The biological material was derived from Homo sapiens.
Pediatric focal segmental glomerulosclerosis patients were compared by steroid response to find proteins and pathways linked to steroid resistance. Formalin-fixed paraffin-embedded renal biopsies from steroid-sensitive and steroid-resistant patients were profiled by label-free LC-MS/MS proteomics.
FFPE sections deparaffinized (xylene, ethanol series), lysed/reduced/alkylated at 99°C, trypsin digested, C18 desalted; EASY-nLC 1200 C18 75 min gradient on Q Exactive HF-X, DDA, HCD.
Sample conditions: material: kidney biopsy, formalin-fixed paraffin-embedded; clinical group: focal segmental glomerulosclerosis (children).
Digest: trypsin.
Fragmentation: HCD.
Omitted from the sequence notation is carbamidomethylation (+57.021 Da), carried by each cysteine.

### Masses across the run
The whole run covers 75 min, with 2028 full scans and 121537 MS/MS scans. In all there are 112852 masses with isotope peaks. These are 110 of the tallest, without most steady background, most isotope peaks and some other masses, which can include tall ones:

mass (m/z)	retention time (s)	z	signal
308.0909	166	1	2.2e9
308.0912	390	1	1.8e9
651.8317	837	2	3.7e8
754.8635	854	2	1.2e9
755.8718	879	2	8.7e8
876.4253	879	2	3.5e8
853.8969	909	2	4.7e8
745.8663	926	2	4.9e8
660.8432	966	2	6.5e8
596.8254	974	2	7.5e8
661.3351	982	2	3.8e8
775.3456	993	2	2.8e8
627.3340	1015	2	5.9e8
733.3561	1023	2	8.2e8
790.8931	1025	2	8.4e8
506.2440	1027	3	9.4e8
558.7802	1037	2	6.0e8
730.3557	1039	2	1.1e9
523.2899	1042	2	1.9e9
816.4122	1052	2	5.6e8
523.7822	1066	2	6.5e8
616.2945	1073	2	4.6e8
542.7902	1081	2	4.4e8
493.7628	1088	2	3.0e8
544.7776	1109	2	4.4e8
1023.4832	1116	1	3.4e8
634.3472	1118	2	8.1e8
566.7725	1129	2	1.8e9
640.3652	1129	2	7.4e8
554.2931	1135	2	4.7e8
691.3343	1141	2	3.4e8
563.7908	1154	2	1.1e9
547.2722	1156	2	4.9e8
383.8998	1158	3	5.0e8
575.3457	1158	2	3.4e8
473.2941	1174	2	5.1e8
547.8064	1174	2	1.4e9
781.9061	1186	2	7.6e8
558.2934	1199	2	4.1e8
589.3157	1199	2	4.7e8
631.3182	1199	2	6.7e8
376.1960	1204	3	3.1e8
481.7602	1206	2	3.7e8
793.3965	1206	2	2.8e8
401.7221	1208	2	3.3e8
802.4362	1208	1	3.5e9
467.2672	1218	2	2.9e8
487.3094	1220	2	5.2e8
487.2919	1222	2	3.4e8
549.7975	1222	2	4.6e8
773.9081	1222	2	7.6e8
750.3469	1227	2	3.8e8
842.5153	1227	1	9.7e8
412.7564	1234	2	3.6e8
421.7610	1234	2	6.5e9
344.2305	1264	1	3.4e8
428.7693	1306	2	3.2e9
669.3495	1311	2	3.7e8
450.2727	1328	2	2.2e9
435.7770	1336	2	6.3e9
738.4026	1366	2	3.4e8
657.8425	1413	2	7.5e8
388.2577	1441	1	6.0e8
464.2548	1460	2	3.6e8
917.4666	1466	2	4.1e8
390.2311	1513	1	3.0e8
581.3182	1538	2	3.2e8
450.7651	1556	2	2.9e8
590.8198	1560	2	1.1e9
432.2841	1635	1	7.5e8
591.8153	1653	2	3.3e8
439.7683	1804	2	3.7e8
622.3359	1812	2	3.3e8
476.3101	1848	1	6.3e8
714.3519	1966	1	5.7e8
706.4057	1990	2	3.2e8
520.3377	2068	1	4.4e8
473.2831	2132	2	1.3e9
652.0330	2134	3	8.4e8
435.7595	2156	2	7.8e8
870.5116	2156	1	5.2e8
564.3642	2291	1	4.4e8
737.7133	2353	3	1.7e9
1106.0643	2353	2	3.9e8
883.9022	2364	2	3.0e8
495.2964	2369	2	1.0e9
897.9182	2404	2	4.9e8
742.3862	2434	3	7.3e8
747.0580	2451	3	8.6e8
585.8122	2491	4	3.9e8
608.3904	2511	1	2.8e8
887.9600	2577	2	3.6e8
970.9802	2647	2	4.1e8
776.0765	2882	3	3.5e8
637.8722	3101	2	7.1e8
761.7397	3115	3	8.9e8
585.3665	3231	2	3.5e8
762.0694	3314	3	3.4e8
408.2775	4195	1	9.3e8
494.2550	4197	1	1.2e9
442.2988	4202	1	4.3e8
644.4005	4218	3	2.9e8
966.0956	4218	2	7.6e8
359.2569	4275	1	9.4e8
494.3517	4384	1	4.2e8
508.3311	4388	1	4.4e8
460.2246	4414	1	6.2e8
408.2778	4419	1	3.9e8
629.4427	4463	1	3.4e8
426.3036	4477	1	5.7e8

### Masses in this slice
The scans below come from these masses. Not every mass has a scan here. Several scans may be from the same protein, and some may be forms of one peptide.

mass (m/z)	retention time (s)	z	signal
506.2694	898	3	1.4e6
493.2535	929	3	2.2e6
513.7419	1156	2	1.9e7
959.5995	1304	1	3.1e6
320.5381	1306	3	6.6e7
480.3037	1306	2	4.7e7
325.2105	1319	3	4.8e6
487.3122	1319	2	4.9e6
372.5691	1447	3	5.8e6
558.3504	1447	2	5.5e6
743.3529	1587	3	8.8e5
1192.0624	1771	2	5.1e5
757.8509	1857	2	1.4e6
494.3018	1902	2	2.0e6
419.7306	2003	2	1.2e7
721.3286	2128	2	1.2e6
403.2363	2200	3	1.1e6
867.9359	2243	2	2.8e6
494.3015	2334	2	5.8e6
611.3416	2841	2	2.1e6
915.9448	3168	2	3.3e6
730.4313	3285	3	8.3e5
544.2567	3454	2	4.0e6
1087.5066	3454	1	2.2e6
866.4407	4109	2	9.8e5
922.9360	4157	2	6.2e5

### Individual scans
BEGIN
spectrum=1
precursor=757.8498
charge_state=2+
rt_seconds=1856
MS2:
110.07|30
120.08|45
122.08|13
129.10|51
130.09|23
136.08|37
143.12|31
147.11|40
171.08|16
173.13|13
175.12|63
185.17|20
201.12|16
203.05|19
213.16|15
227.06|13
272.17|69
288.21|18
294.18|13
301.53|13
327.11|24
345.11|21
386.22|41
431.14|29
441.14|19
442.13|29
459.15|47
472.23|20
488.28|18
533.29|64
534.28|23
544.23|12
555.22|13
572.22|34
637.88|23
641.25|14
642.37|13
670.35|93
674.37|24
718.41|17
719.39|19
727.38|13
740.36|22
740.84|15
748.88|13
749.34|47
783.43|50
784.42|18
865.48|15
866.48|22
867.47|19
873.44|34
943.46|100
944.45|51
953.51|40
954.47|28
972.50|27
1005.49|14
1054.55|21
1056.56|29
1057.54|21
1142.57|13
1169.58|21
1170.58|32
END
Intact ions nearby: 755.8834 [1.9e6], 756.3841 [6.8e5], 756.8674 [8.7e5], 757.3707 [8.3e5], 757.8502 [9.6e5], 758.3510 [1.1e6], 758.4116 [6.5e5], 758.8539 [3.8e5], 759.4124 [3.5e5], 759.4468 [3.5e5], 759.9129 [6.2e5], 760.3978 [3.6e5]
Proposed peptide: [+27.9949]-DSNNLCLHFNPR (80%)
From: Galectin-1 (LGALS1, P09382), if the peptide is right
What each peak is: y7 (943.46) | y5 (670.35) | y2 (272.17) | y4 (533.29) | y1 (175.12) | y6 (783.43) | precursor-NH3^2+ (749.34) | b4 (459.15) | imm F (120.08) | y3 (386.22) | b5 (572.22) | y9 (1170.58) | imm H (110.07) | b4-NH3 (442.13) | y8 (1056.56) | b3 (345.11) | y7^2+ (472.23) | b4-H2O (441.14)

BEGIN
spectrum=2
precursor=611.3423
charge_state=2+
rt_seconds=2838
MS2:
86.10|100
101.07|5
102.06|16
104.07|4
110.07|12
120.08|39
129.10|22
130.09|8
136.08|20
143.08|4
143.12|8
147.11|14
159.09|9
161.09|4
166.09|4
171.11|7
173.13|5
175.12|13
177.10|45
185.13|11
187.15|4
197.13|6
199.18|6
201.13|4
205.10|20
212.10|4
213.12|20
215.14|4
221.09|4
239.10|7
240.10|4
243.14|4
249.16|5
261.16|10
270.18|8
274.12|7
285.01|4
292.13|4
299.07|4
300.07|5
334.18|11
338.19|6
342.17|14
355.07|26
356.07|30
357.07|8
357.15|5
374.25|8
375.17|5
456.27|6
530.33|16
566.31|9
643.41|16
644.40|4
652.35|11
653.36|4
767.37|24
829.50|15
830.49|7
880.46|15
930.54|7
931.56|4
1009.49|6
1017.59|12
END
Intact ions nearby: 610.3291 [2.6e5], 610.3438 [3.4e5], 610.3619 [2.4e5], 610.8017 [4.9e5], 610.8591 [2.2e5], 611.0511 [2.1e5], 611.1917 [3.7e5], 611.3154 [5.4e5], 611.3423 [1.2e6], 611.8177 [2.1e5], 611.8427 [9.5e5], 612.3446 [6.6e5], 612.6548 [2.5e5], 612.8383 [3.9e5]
Proposed peptide: GFSTWLK[+27.9949]LNK (90%)
From: Moesin (MSN, P26038)
What each peak is: imm L/I (86.10) | a2 (177.10) | imm F (120.08) | y1-H2O (129.10) | b2 (205.10) | y5 (643.41) | y4 (530.33) | y6 (829.50) | y1 (147.11) | y8 (1017.59) | y2 (261.16) | imm W (159.09) | y3 (374.25) | int LK[+27.9949] (270.18) | y1-NH3 (130.09) | y7 (930.54) | b3-H2O (274.12) | int WLK[+27.9949] (456.27) | b4-H2O (375.17) | b3 (292.13)

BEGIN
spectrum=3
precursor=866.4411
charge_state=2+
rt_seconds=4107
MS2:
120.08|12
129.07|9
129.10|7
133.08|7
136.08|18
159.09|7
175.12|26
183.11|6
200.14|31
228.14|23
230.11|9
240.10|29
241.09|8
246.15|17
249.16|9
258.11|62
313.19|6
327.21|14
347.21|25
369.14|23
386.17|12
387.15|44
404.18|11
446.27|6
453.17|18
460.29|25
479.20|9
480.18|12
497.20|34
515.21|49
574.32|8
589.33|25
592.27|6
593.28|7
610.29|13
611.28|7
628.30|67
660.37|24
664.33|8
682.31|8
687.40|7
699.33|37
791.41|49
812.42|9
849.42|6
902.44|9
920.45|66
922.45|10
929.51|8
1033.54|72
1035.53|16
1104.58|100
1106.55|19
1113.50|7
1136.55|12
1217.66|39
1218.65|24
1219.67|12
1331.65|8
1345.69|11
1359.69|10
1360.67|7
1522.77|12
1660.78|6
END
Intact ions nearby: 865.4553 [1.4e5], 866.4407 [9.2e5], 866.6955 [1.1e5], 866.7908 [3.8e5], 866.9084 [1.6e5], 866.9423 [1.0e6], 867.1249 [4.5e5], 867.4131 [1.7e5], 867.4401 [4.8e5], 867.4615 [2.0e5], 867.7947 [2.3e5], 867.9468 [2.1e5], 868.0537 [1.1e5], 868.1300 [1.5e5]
Proposed peptide: [+27.9949]-TQEQLALEMAELTAR (85%)
From: Moesin (MSN, P26038)
What each peak is: y10 (1104.58) | y9 (1033.54) | b5 (628.30) | y8 (920.45) | b2 (258.11) | b4 (515.21) | y7 (791.41) | b3 (387.15) | y11 (1217.66) | b6 (699.33) | b4-H2O (497.20) | b2-H2O (240.10) | y1 (175.12) | y5 (589.33) | y3 (347.21) | y4 (460.29) | y6 (660.37) | b3-H2O (369.14) | y2 (246.15) | b5-H2O (610.29) | int QEQ (386.17) | a2 (230.11) | b7 (812.42) | y8-H2O (902.44) | b2-NH3 (241.09) | b6-NH3 (682.31) | b5-NH3 (611.28) | int QLA (313.19)

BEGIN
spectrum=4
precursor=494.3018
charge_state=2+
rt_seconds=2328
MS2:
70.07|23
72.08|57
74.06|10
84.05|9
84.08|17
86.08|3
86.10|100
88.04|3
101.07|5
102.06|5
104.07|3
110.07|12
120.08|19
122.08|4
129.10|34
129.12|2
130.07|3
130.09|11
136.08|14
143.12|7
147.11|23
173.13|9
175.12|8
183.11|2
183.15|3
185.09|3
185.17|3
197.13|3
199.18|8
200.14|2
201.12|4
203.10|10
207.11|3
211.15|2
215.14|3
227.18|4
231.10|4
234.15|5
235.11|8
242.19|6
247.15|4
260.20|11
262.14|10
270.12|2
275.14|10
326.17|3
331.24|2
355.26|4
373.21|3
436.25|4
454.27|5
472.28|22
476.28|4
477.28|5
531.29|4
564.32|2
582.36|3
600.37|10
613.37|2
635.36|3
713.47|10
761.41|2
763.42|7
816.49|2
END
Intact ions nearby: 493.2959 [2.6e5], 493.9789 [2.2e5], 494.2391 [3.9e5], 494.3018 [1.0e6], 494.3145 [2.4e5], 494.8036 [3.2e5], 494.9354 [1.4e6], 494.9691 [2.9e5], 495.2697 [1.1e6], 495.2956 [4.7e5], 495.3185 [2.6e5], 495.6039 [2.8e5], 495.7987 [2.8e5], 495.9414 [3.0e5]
Proposed peptide: [+27.9949]-FVIKPIDK (85%)
From: Moesin (MSN, P26038) (or a close relative)
What each peak is: imm L/I (86.10) | imm V (72.08) | y1-H2O (129.10) | y1 (147.11) | imm P (70.07) | y4 (472.28) | imm F (120.08) | imm K-NH3 (84.08) | y1-NH3 (130.09) | y5 (600.37) | y2 (262.14) | b2 (275.14) | y6 (713.47) | int IK (242.19) | y4-H2O (454.27) | a2 (247.15) | int PID (326.17) | imm D (88.04) | y5-H2O (582.36) | b5 (613.37)

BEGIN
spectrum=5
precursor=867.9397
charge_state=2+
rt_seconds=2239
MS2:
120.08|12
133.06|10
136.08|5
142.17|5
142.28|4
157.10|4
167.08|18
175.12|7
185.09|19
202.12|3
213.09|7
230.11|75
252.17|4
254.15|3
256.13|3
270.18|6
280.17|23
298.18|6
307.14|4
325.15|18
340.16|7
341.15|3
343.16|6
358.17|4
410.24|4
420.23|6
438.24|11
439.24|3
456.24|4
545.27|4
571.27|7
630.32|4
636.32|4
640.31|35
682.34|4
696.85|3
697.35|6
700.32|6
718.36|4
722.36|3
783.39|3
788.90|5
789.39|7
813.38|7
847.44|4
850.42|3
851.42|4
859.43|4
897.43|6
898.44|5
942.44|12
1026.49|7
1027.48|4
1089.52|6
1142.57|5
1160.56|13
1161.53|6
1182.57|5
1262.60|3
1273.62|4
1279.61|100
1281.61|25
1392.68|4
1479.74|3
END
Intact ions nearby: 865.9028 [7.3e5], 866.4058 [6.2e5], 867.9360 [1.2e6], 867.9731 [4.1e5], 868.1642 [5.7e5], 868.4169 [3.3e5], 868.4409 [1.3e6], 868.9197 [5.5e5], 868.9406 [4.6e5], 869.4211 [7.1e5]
Proposed peptide: SAPSIPK[+27.9949]ENFSCLTR (90%)
From: Malate dehydrogenase, cytoplasmic (MDH1, P40925)
What each peak is: y10 (1279.61) | y10^2+ (640.31) | b4-H2O (325.15) | imm F (120.08) | b5-H2O (438.24) | y13^2+ isotope (789.39) | y1 (175.12) | y8 (1026.49) | y7 (897.43) | b4 (343.16) | y9 (1182.57) | y13^2+ (788.90) | y11 (1392.68) | y5 (636.32) | precursor-NH3^2+ (859.43) | b5 (456.24) | y6 (783.39) | b3 (256.13) | y10-NH3 (1262.60) | y12 (1479.74) | y11^2+ (696.85)

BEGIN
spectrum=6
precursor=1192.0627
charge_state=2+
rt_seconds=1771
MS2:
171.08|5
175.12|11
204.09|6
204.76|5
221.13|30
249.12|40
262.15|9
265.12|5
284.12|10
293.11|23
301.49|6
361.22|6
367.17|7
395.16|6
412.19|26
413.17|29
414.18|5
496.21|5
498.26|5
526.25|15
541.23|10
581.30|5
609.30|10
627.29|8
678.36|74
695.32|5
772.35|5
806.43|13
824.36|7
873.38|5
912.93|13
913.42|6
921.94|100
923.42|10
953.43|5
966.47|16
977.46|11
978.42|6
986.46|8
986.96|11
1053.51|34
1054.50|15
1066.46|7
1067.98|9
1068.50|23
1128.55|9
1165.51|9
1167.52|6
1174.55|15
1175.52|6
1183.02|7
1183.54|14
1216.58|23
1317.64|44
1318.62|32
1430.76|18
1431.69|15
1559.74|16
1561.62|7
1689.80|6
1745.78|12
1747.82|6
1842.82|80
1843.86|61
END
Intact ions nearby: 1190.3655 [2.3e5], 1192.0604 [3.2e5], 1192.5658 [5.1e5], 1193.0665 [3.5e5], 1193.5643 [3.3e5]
Proposed peptide: TFYEPGEEITYSCKPGYVSR (99%)
From: Beta-2-glycoprotein 1 (APOH, P02749)
What each peak is: y16^2+ (921.94) | b16-NH3 (1842.82) | y6 (678.36) | y11 (1317.64) | b2 (249.12) | y9 (1053.51) | a2 (221.13) | int EPGE (413.17) | b3 (412.19) | y10 (1216.58) | int YE (293.11) | y13 (1559.74) | y8 (966.47) | int PGEEI (526.25) | precursor-NH3^2+ (1183.54) | y16-H2O^2+ (912.93) | y17-H2O^2+ (977.46) | y17^2+ isotope (986.96) | y1 (175.12) | int EPG (284.12) | b4 (541.23) | y18^2+ (1067.98) | y2 (262.15) | y17^2+ (986.46) | b7 (824.36) | b9 (1066.46) | b10 (1167.52) | y16-NH3^2+ (913.42) | y3 (361.22) | int TY (265.12) | y5 (581.30)

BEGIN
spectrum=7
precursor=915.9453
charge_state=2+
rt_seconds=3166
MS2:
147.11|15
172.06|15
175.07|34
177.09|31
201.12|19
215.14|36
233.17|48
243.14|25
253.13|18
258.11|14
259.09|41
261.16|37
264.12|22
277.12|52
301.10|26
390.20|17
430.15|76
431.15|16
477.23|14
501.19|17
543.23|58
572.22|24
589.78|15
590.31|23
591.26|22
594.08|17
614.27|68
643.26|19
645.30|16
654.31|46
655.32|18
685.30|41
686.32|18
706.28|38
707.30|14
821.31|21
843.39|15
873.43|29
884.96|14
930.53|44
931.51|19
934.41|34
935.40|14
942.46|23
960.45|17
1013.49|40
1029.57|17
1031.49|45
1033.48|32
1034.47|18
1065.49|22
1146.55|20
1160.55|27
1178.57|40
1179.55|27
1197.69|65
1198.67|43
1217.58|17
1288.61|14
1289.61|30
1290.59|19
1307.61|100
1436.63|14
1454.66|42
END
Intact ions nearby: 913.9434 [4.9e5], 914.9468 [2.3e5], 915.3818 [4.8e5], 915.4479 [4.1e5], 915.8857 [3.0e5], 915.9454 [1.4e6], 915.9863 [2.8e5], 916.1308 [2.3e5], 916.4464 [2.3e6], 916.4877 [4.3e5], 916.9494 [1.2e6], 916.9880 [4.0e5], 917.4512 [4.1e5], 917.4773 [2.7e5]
Proposed peptide: ELTEEK[+14.0157]ESAFEFLSSA (45%); else ELTEEKE[+14.0157]SAFEFLSSA (15%); else ELTE[+14.0157]EKESAFEFLSSA (10%); else ELTEE[+14.0157]KESAFEFLSSA (10%)
From: Malate dehydrogenase, cytoplasmic (MDH1, P40925)
What each peak is, assuming the first: b11 (1307.61) | b11^2+ (654.31) | b9 (1031.49) | b12 (1454.66) | b10 (1178.57) | b9-H2O (1013.49) | a2 (215.14) | y2 (177.09) | b11-H2O (1289.61) | b7 (873.43) | b10-H2O (1160.55) | b2 (243.14) | b8-H2O (942.46) | y3 (264.12) | b11-NH3 (1290.59) | int EFL (390.20) | b8 (960.45) | b11-H2O^2+ (645.30) | b10^2+ (589.78) | int EFLS (477.23)

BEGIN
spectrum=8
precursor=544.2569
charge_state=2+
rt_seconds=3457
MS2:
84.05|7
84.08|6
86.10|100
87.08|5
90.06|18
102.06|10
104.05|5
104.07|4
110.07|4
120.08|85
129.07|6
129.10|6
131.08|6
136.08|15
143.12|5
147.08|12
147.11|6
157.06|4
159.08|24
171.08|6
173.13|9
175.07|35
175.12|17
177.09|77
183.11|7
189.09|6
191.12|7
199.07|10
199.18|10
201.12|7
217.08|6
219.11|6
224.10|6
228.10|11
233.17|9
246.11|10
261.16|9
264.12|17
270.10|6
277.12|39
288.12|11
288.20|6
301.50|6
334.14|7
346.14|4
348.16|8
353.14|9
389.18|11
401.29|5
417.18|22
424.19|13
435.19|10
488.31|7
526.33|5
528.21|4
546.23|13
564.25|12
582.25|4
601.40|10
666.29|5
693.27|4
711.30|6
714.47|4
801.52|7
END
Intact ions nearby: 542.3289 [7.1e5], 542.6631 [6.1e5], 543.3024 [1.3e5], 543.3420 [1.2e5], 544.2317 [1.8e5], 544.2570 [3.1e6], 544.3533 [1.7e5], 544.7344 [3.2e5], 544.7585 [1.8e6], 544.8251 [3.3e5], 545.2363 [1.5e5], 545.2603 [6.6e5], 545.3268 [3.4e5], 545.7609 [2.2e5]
Proposed peptide: ESAFEFLSSA (99%)
From: Malate dehydrogenase, cytoplasmic (MDH1, P40925)
What each peak is: imm L/I (86.10) | imm F (120.08) | y2 (177.09) | int FE (277.12) | int SS (175.07) | y2-H2O (159.08) | b4-H2O (417.18) | y1 (90.06) | y3 (264.12) | b5-H2O (546.23) | int FEF (424.19) | int SS-CO (147.08) | b3 (288.12) | b4 (435.19) | a1 (102.06) | b2-H2O (199.07) | y3-H2O (246.11) | int LS-CO (173.13) | int FL (261.16) | int FL-CO (233.17) | int AFE (348.16) | imm E-H2O (84.05) | int LS-H2O (183.11) | int LS (201.12) | int AF-CO (191.12) | a2 (189.09) | int AF (219.11) | b2 (217.08) | b6 (711.30) | int SS-H2O (157.06)

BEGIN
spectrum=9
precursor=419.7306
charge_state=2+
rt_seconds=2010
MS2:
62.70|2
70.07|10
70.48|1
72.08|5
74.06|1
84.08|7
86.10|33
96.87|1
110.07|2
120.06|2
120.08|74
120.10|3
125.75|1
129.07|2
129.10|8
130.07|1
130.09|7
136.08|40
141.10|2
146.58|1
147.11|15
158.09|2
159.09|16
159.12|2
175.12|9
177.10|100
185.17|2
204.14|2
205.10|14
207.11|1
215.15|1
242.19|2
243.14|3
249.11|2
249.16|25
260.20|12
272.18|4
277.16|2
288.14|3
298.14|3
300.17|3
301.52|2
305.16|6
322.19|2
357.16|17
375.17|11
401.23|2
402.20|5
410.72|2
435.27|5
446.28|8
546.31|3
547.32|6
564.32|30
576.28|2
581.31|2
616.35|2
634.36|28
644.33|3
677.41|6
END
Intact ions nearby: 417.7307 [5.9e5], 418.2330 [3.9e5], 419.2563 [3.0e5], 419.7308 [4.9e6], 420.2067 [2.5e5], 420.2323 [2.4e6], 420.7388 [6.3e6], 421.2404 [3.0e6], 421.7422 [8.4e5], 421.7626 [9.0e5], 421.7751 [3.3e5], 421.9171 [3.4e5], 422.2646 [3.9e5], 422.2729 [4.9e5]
Relative to scan 2, this peptide measures about 383.22 Da lighter. The peaks in common include scan 2's b2 and y1. Shifted by that mass: that scan's y5 to 260.20 (y2 here), y6 to 446.28 (y3 here), y7 to 547.32 (y4 here), y8 to 634.36 (y5 here).
Proposed peptide: GFSTWLK (99%)
From: Moesin (MSN, P26038)
What each peak is: a2 (177.10) | imm F (120.08) | imm L/I (86.10) | y5 (634.36) | imm W (159.09) | y1 (147.11) | b2 (205.10) | y2 (260.20) | b4-H2O (375.17) | y1-H2O (129.10) | y3 (446.28) | imm K-NH3 (84.08) | y1-NH3 (130.09) | y4 (547.32) | int WL-CO (272.18) | int TW (288.14) | int WL (300.17) | y5-H2O (616.35) | precursor-H2O^2+ (410.72) | imm T (74.06)

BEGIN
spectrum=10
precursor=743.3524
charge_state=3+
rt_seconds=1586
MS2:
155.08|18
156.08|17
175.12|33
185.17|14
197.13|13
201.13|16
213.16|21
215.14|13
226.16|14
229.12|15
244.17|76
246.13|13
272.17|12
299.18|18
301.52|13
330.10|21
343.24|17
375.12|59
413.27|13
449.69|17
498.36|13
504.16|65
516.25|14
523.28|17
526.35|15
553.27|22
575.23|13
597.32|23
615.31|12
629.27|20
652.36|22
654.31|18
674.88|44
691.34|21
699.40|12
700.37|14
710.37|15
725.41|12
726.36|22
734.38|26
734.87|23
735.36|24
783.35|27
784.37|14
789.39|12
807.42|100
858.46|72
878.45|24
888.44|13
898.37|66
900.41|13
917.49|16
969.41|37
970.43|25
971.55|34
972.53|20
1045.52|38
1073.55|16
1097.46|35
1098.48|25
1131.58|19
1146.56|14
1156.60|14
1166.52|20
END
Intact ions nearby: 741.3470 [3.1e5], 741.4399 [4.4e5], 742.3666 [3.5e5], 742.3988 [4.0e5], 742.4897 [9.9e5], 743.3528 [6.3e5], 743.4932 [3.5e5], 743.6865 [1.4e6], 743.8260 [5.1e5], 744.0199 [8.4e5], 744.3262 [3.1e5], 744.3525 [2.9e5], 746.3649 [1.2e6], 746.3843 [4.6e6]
Proposed peptide: K[+14.0157]CSYTEDAQCIDGTIEVPK (30%); else KCSYTE[+14.0157]DAQCIDGTIEVPK (5%)
From: Beta-2-glycoprotein 1 (APOH, P02749), if the peptide is right
What each peak is, assuming the first: y2 (244.17) | y8 (858.46) | b7 (898.37) | b8 (969.41) | b9 (1097.46) | y9 (971.55) | y10 (1131.58) | y3 (343.24) | b7^2+ (449.69)

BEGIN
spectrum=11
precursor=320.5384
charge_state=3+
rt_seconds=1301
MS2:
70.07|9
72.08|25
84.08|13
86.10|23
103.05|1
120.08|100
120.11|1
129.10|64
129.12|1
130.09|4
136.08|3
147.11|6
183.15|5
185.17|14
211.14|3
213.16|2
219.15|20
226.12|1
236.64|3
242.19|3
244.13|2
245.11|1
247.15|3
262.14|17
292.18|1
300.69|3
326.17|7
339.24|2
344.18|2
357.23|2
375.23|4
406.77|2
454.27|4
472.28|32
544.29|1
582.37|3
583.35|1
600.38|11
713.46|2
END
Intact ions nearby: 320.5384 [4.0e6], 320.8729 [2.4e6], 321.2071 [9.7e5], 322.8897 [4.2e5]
Relative to scan 4, this peptide measures about 28.00 Da lighter. Shared peaks include that scan's y1, y2, y4, y5 and y6. Moved by the same mass: that scan's b2 to 247.15.
Proposed peptide: FVIKPIDK (99%)
From: Moesin (MSN, P26038) (or a close relative)
What each peak is: imm F (120.08) | y1-H2O (129.10) | y4 (472.28) | imm V (72.08) | imm L/I (86.10) | a2 (219.15) | y2 (262.14) | int VI-CO (185.17) | imm K-NH3 (84.08) | y5 (600.38) | imm P (70.07) | int PID (326.17) | y1 (147.11) | int PI-CO (183.15) | y4-H2O (454.27) | y3 (375.23) | y1-NH3 (130.09) | y5-H2O (582.37) | b2 (247.15) | int IK (242.19) | int PI (211.14) | y5^2+ (300.69) | y4^2+ (236.64) | y6^2+ (357.23) | int VI (213.16) | y6 (713.46) | y7^2+ (406.77) | int IKP (339.24) | y2-H2O (244.13) | y5-NH3 (583.35) | y5-NH3^2+ (292.18) | y2-NH3 (245.11)

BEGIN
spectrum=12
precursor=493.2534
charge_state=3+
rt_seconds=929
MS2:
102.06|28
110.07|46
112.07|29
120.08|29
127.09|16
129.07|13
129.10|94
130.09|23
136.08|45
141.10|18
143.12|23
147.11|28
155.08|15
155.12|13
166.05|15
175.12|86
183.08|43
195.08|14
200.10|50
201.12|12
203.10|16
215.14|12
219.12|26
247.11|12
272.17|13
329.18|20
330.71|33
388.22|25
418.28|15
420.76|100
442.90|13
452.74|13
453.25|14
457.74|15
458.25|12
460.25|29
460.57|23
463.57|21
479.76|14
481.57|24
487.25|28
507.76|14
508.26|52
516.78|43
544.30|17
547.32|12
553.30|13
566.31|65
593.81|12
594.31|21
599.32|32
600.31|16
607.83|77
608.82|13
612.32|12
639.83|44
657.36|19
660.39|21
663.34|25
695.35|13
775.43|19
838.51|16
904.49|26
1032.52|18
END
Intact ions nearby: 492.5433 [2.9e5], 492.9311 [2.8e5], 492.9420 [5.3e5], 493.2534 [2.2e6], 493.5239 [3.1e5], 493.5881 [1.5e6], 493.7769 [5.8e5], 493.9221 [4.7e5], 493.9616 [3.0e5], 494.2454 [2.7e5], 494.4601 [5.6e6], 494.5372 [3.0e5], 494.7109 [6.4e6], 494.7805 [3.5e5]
Proposed peptide: AQM[+15.9949]VQEDLEK[+14.0157]TR (85%)
From: Moesin (MSN, P26038)
What each peak is: y1 (175.12) | y10-CH4SO^2+ (607.83) | y9^2+ (566.31) | y8-NH3^2+ (508.26) | b2 (200.10) | y10^2+ (639.83) | y8^2+ (516.78) | b2-NH3 (183.08) | y5^2+ (330.71) | precursor-H2O^3+ (487.25) | imm E (102.06) | y7 (904.49) | y6^2+ (388.22) | y5 (660.39) | y6 (775.43) | y8 (1032.52) | y3 (418.28) | y8-H2O^2+ (507.76) | y7^2+ (452.74) | y11-NH3^2+ (695.35) | y4 (547.32)

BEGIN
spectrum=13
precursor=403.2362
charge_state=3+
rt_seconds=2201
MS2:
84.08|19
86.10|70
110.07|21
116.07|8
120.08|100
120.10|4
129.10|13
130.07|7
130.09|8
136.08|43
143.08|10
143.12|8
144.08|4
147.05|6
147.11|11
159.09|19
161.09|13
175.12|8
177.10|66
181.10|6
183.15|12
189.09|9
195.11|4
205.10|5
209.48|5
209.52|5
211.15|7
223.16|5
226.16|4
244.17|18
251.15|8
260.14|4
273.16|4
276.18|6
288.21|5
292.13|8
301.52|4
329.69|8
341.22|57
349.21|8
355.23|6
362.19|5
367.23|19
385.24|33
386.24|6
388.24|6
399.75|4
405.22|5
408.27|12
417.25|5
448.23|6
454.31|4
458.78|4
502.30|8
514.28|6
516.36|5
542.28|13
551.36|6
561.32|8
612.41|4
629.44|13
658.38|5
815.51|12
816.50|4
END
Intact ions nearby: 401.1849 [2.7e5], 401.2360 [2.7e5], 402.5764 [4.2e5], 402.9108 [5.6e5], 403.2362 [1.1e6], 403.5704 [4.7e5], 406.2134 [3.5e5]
Against scan 2, the neutral mass is about 13.98 Da lighter. Recurring here: that scan's b2, b3 and y1. Shifted by that mass: that scan's y4 to 516.36, y5 to 629.44, y6 to 815.51.
Proposed peptide: GFSTWLK[+14.0157]LNK (70%)
From: Moesin (MSN, P26038), if the peptide is right
What each peak is: imm F (120.08) | imm L/I (86.10) | a2 (177.10) | imm K-NH3 (84.08) | imm W (159.09) | y1-H2O (129.10) | y5 (629.44) | int ST-CO (161.09) | y6^2+ (408.27) | y6 (815.51) | y1 (147.11) | int ST (189.09) | y8^2+ (502.30) | b3 (292.13) | y1-NH3 (130.09) | y4 (516.36) | b2 (205.10) | y7^2+ (458.78) | y6-NH3^2+ (399.75) | y5-NH3 (612.41)

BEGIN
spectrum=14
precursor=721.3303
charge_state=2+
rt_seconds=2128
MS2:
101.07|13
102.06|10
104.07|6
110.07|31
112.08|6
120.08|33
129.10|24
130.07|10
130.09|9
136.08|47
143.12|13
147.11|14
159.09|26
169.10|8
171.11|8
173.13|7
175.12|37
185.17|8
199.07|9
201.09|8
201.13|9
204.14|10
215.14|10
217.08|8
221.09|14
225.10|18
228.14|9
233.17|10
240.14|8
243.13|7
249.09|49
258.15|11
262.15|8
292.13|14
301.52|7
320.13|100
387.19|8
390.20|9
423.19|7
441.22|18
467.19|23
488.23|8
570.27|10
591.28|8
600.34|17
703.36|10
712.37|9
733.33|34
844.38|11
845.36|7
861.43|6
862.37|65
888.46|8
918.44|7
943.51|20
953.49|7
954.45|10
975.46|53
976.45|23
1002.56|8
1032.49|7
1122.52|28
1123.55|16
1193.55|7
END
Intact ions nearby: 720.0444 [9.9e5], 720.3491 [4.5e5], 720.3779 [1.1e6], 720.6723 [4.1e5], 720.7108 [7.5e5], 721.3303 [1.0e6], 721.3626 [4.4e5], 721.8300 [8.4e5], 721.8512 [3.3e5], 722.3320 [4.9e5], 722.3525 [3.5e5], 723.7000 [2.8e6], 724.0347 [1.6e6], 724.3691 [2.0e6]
Proposed peptide: [+27.9949]-GYAFIEYEHER (85%)
From: U1 small nuclear ribonucleoprotein 70 kDa (SNRNP70, P08621)
What each peak is: b3 (320.13) | y6 (862.37) | y7 (975.46) | b2 (249.09) | imm Y (136.08) | y1 (175.12) | y5 (733.33) | imm F (120.08) | imm H (110.07) | y8 (1122.52) | b4 (467.19) | y3 (441.22) | a2 (221.09) | a3 (292.13) | y4 (570.27) | imm E (102.06) | int IE-CO (215.14) | y7^2+ (488.23) | int IE (243.13) | y6-NH3 (845.36)

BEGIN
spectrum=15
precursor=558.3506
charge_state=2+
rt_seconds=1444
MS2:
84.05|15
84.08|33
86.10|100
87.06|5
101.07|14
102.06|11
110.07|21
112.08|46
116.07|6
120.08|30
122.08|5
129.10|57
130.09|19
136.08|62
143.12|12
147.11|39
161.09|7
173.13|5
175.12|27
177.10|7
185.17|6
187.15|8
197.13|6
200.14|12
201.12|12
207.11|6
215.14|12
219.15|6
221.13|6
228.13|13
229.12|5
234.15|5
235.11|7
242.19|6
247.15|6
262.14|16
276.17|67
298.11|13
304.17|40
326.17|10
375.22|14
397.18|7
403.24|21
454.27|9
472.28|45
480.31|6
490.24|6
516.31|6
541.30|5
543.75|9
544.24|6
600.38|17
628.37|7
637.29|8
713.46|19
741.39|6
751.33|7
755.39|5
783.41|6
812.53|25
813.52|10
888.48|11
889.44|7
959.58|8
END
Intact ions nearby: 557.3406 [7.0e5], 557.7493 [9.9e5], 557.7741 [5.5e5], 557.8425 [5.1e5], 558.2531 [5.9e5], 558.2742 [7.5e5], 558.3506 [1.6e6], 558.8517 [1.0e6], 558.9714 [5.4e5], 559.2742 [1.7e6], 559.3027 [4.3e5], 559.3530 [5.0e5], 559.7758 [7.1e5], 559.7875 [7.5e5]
Relative to scan 4, the neutral mass is about 128.10 Da heavier. Recurring here: that scan's y1, y2, y4, y5 and y6. Moved by the same mass: that scan's b2 to 403.24 (b3 here).
Proposed peptide: K[+27.9949]FVIKPIDK (85%)
From: Moesin (MSN, P26038) (or a close relative)
What each peak is: imm L/I (86.10) | a2 (276.17) | a1 (129.10) | y4 (472.28) | b2 (304.17) | y1 (147.11) | imm K-NH3 (84.08) | imm F (120.08) | y7 (812.53) | b3 (403.24) | y1-NH3 (130.09) | y6 (713.46) | y5 (600.38) | y2 (262.14) | y3 (375.22) | int PID (326.17) | y4-H2O (454.27) | y8 (959.58) | int FV (247.15) | int FV-CO (219.15) | int IK (242.19)

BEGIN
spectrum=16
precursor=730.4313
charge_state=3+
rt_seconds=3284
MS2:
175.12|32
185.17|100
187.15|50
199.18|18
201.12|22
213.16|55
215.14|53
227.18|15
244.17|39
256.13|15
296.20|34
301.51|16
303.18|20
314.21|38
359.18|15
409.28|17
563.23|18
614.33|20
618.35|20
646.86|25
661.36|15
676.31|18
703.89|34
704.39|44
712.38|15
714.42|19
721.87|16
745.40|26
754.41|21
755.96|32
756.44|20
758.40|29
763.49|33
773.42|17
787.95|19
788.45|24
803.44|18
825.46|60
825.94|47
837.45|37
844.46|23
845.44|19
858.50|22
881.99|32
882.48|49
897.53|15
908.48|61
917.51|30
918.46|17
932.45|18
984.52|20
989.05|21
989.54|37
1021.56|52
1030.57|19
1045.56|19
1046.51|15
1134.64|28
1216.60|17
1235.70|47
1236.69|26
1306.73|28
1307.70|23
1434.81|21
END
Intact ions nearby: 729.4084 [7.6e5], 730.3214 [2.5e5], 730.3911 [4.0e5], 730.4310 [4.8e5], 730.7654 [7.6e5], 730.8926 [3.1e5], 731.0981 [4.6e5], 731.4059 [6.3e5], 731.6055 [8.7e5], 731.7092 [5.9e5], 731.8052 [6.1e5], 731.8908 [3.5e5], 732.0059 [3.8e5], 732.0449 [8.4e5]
Proposed peptide: LVTLISQQATLLASNEAFK[+14.0157]K (60%); else LVTLISQQATLLASNE[+14.0157]AFKK (20%); else LVTLISQQATLLASNEAFKK[+14.0157] (5%)
From: B-cell receptor-associated protein 31 (BCAP31, P51572)
What each peak is, assuming the first: a2 (185.17) | y8 (908.48) | y15^2+ (825.46) | b2 (213.16) | y9 (1021.56) | y11 (1235.70) | b3 (314.21) | y7 (837.45) | y18^2+ isotope (989.54) | b3-H2O (296.20) | y16^2+ (881.99) | y12 (1306.73) | y10 (1134.64) | y18^2+ (989.05) | y13 (1434.81) | y11^2+ (618.35) | b4-H2O (409.28) | y14-NH3^2+ (773.42)

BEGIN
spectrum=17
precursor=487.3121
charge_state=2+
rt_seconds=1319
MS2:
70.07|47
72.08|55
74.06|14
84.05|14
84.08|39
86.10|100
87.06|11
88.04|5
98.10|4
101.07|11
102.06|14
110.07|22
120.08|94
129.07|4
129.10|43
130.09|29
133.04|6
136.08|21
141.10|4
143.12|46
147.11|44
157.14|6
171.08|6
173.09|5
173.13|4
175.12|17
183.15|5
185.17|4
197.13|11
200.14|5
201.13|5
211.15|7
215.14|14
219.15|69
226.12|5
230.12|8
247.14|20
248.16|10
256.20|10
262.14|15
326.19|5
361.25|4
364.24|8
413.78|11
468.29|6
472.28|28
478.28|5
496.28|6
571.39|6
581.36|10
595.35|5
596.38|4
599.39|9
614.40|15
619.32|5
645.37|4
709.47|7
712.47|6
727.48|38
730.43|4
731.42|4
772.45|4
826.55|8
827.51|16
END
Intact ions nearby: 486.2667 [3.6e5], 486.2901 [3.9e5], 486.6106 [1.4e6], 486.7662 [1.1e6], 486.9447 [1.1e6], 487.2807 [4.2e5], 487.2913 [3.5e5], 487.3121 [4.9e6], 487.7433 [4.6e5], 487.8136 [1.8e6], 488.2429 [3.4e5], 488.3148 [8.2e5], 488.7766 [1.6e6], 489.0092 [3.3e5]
Relative to scan 11, the neutral mass is about 14.02 Da heavier. Shared peaks include scan 11's b2, y1, y2 and y4. Moved by the same mass, divided by the ion's charge: that scan's y5 to 614.40, y6 to 727.48, y6^2+ to 364.24, y7^2+ to 413.78.
Proposed peptide: FVIK[+14.0157]PIDK (90%)
From: Moesin (MSN, P26038) (or a close relative)
What each peak is: imm L/I (86.10) | imm F (120.08) | a2 (219.15) | imm V (72.08) | imm P (70.07) | y1 (147.11) | y1-H2O (129.10) | imm K-NH3 (84.08) | y6 (727.48) | y1-NH3 (130.09) | y4 (472.28) | b2 (247.14) | b7 (827.51) | y2 (262.14) | y5 (614.40) | y7^2+ (413.78) | int IK[+14.0157] (256.20) | b5 (599.39) | y7 (826.55) | y6^2+ (364.24) | int PI (211.15) | y6-H2O (709.47) | b6 (712.47) | int K[+14.0157]PID (468.29) | imm D (88.04) | int PI-CO (183.15) | y5-H2O (596.38)

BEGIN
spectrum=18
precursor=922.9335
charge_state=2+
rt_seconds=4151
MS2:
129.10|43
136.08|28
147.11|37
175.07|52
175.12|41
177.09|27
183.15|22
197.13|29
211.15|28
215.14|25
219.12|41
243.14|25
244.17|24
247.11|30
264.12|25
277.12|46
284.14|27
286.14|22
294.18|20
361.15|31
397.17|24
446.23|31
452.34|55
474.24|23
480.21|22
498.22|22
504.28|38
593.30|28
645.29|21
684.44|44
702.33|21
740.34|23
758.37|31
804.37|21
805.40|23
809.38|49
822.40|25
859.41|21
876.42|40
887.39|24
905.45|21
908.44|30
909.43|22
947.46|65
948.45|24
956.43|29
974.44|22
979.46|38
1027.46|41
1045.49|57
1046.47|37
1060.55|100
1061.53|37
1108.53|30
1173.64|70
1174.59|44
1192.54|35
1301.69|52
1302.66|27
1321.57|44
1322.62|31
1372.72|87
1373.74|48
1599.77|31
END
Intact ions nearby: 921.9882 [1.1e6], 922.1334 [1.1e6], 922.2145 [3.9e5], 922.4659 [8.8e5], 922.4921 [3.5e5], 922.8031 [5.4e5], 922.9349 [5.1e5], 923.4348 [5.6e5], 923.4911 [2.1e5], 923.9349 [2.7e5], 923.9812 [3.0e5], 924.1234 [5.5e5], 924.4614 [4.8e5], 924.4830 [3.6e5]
Relative to scan 8, this peptide measures about 757.35 Da heavier. The peaks in common include that scan's y2 and y3. Shifted by that mass: scan 8's b2 to 974.44 (b8 here), b4 to 1192.54 (b10 here).
Proposed peptide: ELTEEK[+27.9949]ESAFEFLSSA (75%); else [+27.9949]-ELTEEKESAFEFLSSA (10%)
From: Malate dehydrogenase, cytoplasmic (MDH1, P40925)
What each peak is, assuming the first: b11 (1321.57) | b9-H2O (1027.46) | b10 (1192.54) | b6 (758.37) | b8-H2O (956.43) | y2 (177.09) | a2 (215.14) | y3 (264.12) | b2 (243.14) | b7 (887.39) | b6-H2O (740.34) | b8 (974.44) | a7 (859.41)

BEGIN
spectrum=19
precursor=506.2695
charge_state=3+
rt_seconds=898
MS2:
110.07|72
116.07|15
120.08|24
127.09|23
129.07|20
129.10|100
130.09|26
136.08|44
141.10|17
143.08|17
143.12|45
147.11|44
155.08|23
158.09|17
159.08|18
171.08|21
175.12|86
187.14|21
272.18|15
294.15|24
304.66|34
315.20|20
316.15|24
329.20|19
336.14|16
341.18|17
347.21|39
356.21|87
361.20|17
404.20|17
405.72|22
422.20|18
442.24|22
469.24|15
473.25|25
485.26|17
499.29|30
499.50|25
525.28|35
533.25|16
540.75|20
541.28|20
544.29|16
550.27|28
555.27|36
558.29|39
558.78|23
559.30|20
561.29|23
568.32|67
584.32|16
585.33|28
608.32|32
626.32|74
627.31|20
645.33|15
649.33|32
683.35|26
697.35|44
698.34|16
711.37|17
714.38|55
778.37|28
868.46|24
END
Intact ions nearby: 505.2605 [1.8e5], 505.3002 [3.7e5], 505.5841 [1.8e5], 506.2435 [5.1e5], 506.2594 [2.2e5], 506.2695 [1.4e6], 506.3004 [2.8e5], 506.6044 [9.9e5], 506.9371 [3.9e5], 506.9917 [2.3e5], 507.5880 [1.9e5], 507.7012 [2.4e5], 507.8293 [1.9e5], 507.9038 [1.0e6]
Proposed peptide: RK[+27.9949]PDTIEVQQM[+15.9949]K (60%); else [+27.9949]-RKPDTIEVQQM[+15.9949]K (20%)
From: Moesin (MSN, P26038) (or a close relative), if the peptide is right
What each peak is, assuming the first: y1-H2O (129.10) | b5 (626.32) | y6-CH4SO (714.38) | y1 (147.11) | b4 (525.28) | b5-H2O^2+ (304.66) | y5 (649.33) | b5-H2O (608.32) | y6 (778.37) | y4 (550.27) | y1-NH3 (130.09) | b7 (868.46) | y2 (294.15) | y3 (422.20) | y3-H2O (404.20) | b6-H2O^2+ (361.20) | y4-NH3 (533.25)

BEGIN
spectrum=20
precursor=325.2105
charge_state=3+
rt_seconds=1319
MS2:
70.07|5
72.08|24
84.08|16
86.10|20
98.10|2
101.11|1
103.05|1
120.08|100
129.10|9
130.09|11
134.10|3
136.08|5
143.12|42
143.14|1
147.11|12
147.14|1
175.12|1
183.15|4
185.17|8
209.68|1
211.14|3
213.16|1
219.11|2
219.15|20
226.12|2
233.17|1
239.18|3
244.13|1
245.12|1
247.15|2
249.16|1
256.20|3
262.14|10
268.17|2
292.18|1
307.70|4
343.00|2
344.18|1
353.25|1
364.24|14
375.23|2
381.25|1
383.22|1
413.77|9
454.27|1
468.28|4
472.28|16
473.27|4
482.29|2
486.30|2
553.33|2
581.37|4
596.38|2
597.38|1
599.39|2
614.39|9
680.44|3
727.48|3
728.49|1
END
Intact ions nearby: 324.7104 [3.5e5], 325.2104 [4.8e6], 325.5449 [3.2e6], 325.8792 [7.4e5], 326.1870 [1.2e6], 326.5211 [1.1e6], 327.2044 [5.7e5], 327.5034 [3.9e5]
Same neutral mass as scan 17, in a different charge state and at about the same time. Shared peaks include scan 17's b5, y1, y2, y4, y5, y6, y6^2+ and y7^2+.
Proposed peptide: FVIK[+14.0157]PIDK (90%)
From: Moesin (MSN, P26038) (or a close relative)
What each peak is: imm F (120.08) | imm V (72.08) | a2 (219.15) | imm L/I (86.10) | imm K-NH3 (84.08) | y4 (472.28) | y6^2+ (364.24) | y1 (147.11) | y1-NH3 (130.09) | y2 (262.14) | y1-H2O (129.10) | y7^2+ (413.77) | y5 (614.39) | int VI-CO (185.17) | imm P (70.07) | int PI-CO (183.15) | int K[+14.0157]PID (468.28) | y5^2+ (307.70) | int IK[+14.0157] (256.20) | y6 (727.48) | int PI (211.14) | y3 (375.23) | b5 (599.39) | b2 (247.15) | y5-H2O (596.38) | int VI (213.16) | y2-H2O (244.13) | imm K (101.11)

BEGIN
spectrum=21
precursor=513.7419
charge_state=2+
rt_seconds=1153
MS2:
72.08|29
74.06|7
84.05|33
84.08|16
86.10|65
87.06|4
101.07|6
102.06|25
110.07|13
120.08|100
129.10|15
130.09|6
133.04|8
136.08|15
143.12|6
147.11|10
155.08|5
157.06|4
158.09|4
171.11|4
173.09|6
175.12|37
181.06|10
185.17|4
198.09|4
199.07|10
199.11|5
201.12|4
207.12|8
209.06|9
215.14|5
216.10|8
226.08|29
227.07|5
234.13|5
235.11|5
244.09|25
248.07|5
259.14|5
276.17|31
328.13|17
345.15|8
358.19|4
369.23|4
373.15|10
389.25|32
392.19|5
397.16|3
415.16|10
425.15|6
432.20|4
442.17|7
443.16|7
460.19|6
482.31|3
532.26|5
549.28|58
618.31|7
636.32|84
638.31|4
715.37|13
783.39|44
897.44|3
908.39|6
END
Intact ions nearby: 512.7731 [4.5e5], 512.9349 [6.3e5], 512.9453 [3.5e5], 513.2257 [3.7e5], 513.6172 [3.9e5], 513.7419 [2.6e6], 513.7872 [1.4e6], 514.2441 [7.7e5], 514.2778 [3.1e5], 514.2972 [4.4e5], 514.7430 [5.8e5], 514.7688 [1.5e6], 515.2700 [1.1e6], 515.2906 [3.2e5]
Against scan 5, the neutral mass is about 708.40 Da lighter. Recurring here: that scan's y1, y5, y6 and y7.
Proposed peptide: ENFSCLTR (99%)
From: Malate dehydrogenase, cytoplasmic (MDH1, P40925)
What each peak is: imm F (120.08) | y5 (636.32) | imm L/I (86.10) | y4 (549.28) | y6 (783.39) | y1 (175.12) | imm E-H2O (84.05) | y3 (389.25) | y2 (276.17) | b2-H2O (226.08) | a1 (102.06) | b2 (244.09) | b3-H2O (373.15) | int FS-CO (207.12) | a2 (216.10) | imm C(cam) (133.04) | imm T (74.06) | y5-H2O (618.31) | y2-NH3 (259.14) | b2-NH3 (227.07) | int FS (235.11) | int SC (248.07) | int LT (215.14) | y1-NH3 (158.09) | imm N (87.06) | y7 (897.44)

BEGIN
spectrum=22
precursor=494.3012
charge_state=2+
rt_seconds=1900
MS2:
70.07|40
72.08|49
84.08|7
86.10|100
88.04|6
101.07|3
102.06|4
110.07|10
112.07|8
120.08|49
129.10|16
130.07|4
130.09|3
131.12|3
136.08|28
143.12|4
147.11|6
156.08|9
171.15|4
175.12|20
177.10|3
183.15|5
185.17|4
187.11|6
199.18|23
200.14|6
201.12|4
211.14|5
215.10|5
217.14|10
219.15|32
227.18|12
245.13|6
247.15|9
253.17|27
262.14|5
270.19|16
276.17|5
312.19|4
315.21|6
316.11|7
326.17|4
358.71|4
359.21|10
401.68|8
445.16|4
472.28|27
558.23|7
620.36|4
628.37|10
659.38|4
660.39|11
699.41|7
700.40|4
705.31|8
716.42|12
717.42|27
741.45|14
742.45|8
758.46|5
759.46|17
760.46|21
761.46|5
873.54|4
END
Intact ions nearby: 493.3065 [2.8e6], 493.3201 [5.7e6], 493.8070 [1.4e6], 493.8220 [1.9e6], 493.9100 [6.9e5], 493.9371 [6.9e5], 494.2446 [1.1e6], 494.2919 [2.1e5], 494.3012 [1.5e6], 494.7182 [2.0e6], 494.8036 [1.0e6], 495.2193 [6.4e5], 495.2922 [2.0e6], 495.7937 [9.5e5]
Same precursor as scan 4, but 7 min earlier. A modification may sit on another residue here, which would move the fragments between the two sites. Shared peaks include scan 4's y1, y2 and y4.
Proposed peptide: FVIK[+27.9949]PIDK (70%)
From: Moesin (MSN, P26038) (or a close relative), if the peptide is right
What each peak is: imm L/I (86.10) | imm F (120.08) | imm V (72.08) | imm P (70.07) | a2 (219.15) | y4 (472.28) | y1-H2O (129.10) | y6 (741.45) | y5 (628.37) | b2 (247.15) | imm K-NH3 (84.08) | y1 (147.11) | imm D (88.04) | int PI (211.14) | int PI-CO (183.15) | y2 (262.14) | int PID (326.17) | y1-NH3 (130.09)

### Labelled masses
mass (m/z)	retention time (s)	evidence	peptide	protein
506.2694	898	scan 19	RK[+27.9949]PDTIEVQQM[+15.9949]K (uncertain)	MSN (or a close relative), if the peptide is right
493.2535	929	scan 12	AQM[+15.9949]VQEDLEK[+14.0157]TR	MSN
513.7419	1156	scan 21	ENFSCLTR	MDH1
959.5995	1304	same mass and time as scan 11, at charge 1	FVIKPIDK	MSN (or a close relative)
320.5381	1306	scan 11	FVIKPIDK	MSN (or a close relative)
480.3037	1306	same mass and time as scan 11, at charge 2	FVIKPIDK	MSN (or a close relative)
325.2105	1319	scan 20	FVIK[+14.0157]PIDK	MSN (or a close relative)
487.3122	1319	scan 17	FVIK[+14.0157]PIDK	MSN (or a close relative)
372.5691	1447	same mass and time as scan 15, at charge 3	K[+27.9949]FVIKPIDK	MSN (or a close relative)
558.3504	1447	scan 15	K[+27.9949]FVIKPIDK	MSN (or a close relative)
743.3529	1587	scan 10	K[+14.0157]CSYTEDAQCIDGTIEVPK (only a guess)	APOH, if the peptide is right
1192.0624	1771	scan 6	TFYEPGEEITYSCKPGYVSR	APOH
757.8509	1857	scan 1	[+27.9949]-DSNNLCLHFNPR (uncertain)	LGALS1, if the peptide is right
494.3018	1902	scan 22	FVIK[+27.9949]PIDK (uncertain)	MSN (or a close relative), if the peptide is right
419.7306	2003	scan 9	GFSTWLK	MSN
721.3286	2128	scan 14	[+27.9949]-GYAFIEYEHER	SNRNP70
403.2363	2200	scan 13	GFSTWLK[+14.0157]LNK (uncertain)	MSN, if the peptide is right
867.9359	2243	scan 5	SAPSIPK[+27.9949]ENFSCLTR	MDH1
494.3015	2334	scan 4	[+27.9949]-FVIKPIDK	MSN (or a close relative)
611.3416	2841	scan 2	GFSTWLK[+27.9949]LNK	MSN
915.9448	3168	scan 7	ELTEEK[+14.0157]ESAFEFLSSA (site uncertain)	MDH1
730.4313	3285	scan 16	LVTLISQQATLLASNEAFK[+14.0157]K (site uncertain)	BCAP31
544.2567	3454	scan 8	ESAFEFLSSA	MDH1
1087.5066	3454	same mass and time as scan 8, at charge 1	ESAFEFLSSA	MDH1
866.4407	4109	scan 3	[+27.9949]-TQEQLALEMAELTAR	MSN
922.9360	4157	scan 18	ELTEEK[+27.9949]ESAFEFLSSA (site uncertain)	MDH1

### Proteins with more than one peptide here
- Scans 2, 3, 4, 9, 11, 12, 15, 17 and 20: 6 peptides of Moesin (MSN, P26038). These scans cover residues 54-63, 254-262, 413-427 and 449-460 of its 577 residues. 2 of the peptides could also come from a close relative. Scans 13, 19 and 22 may belong here too.
- Scans 5, 7, 8, 18 and 21: 4 peptides of Malate dehydrogenase, cytoplasmic (MDH1, P40925). These scans cover residues 143-157 and 319-334 of its 334 residues.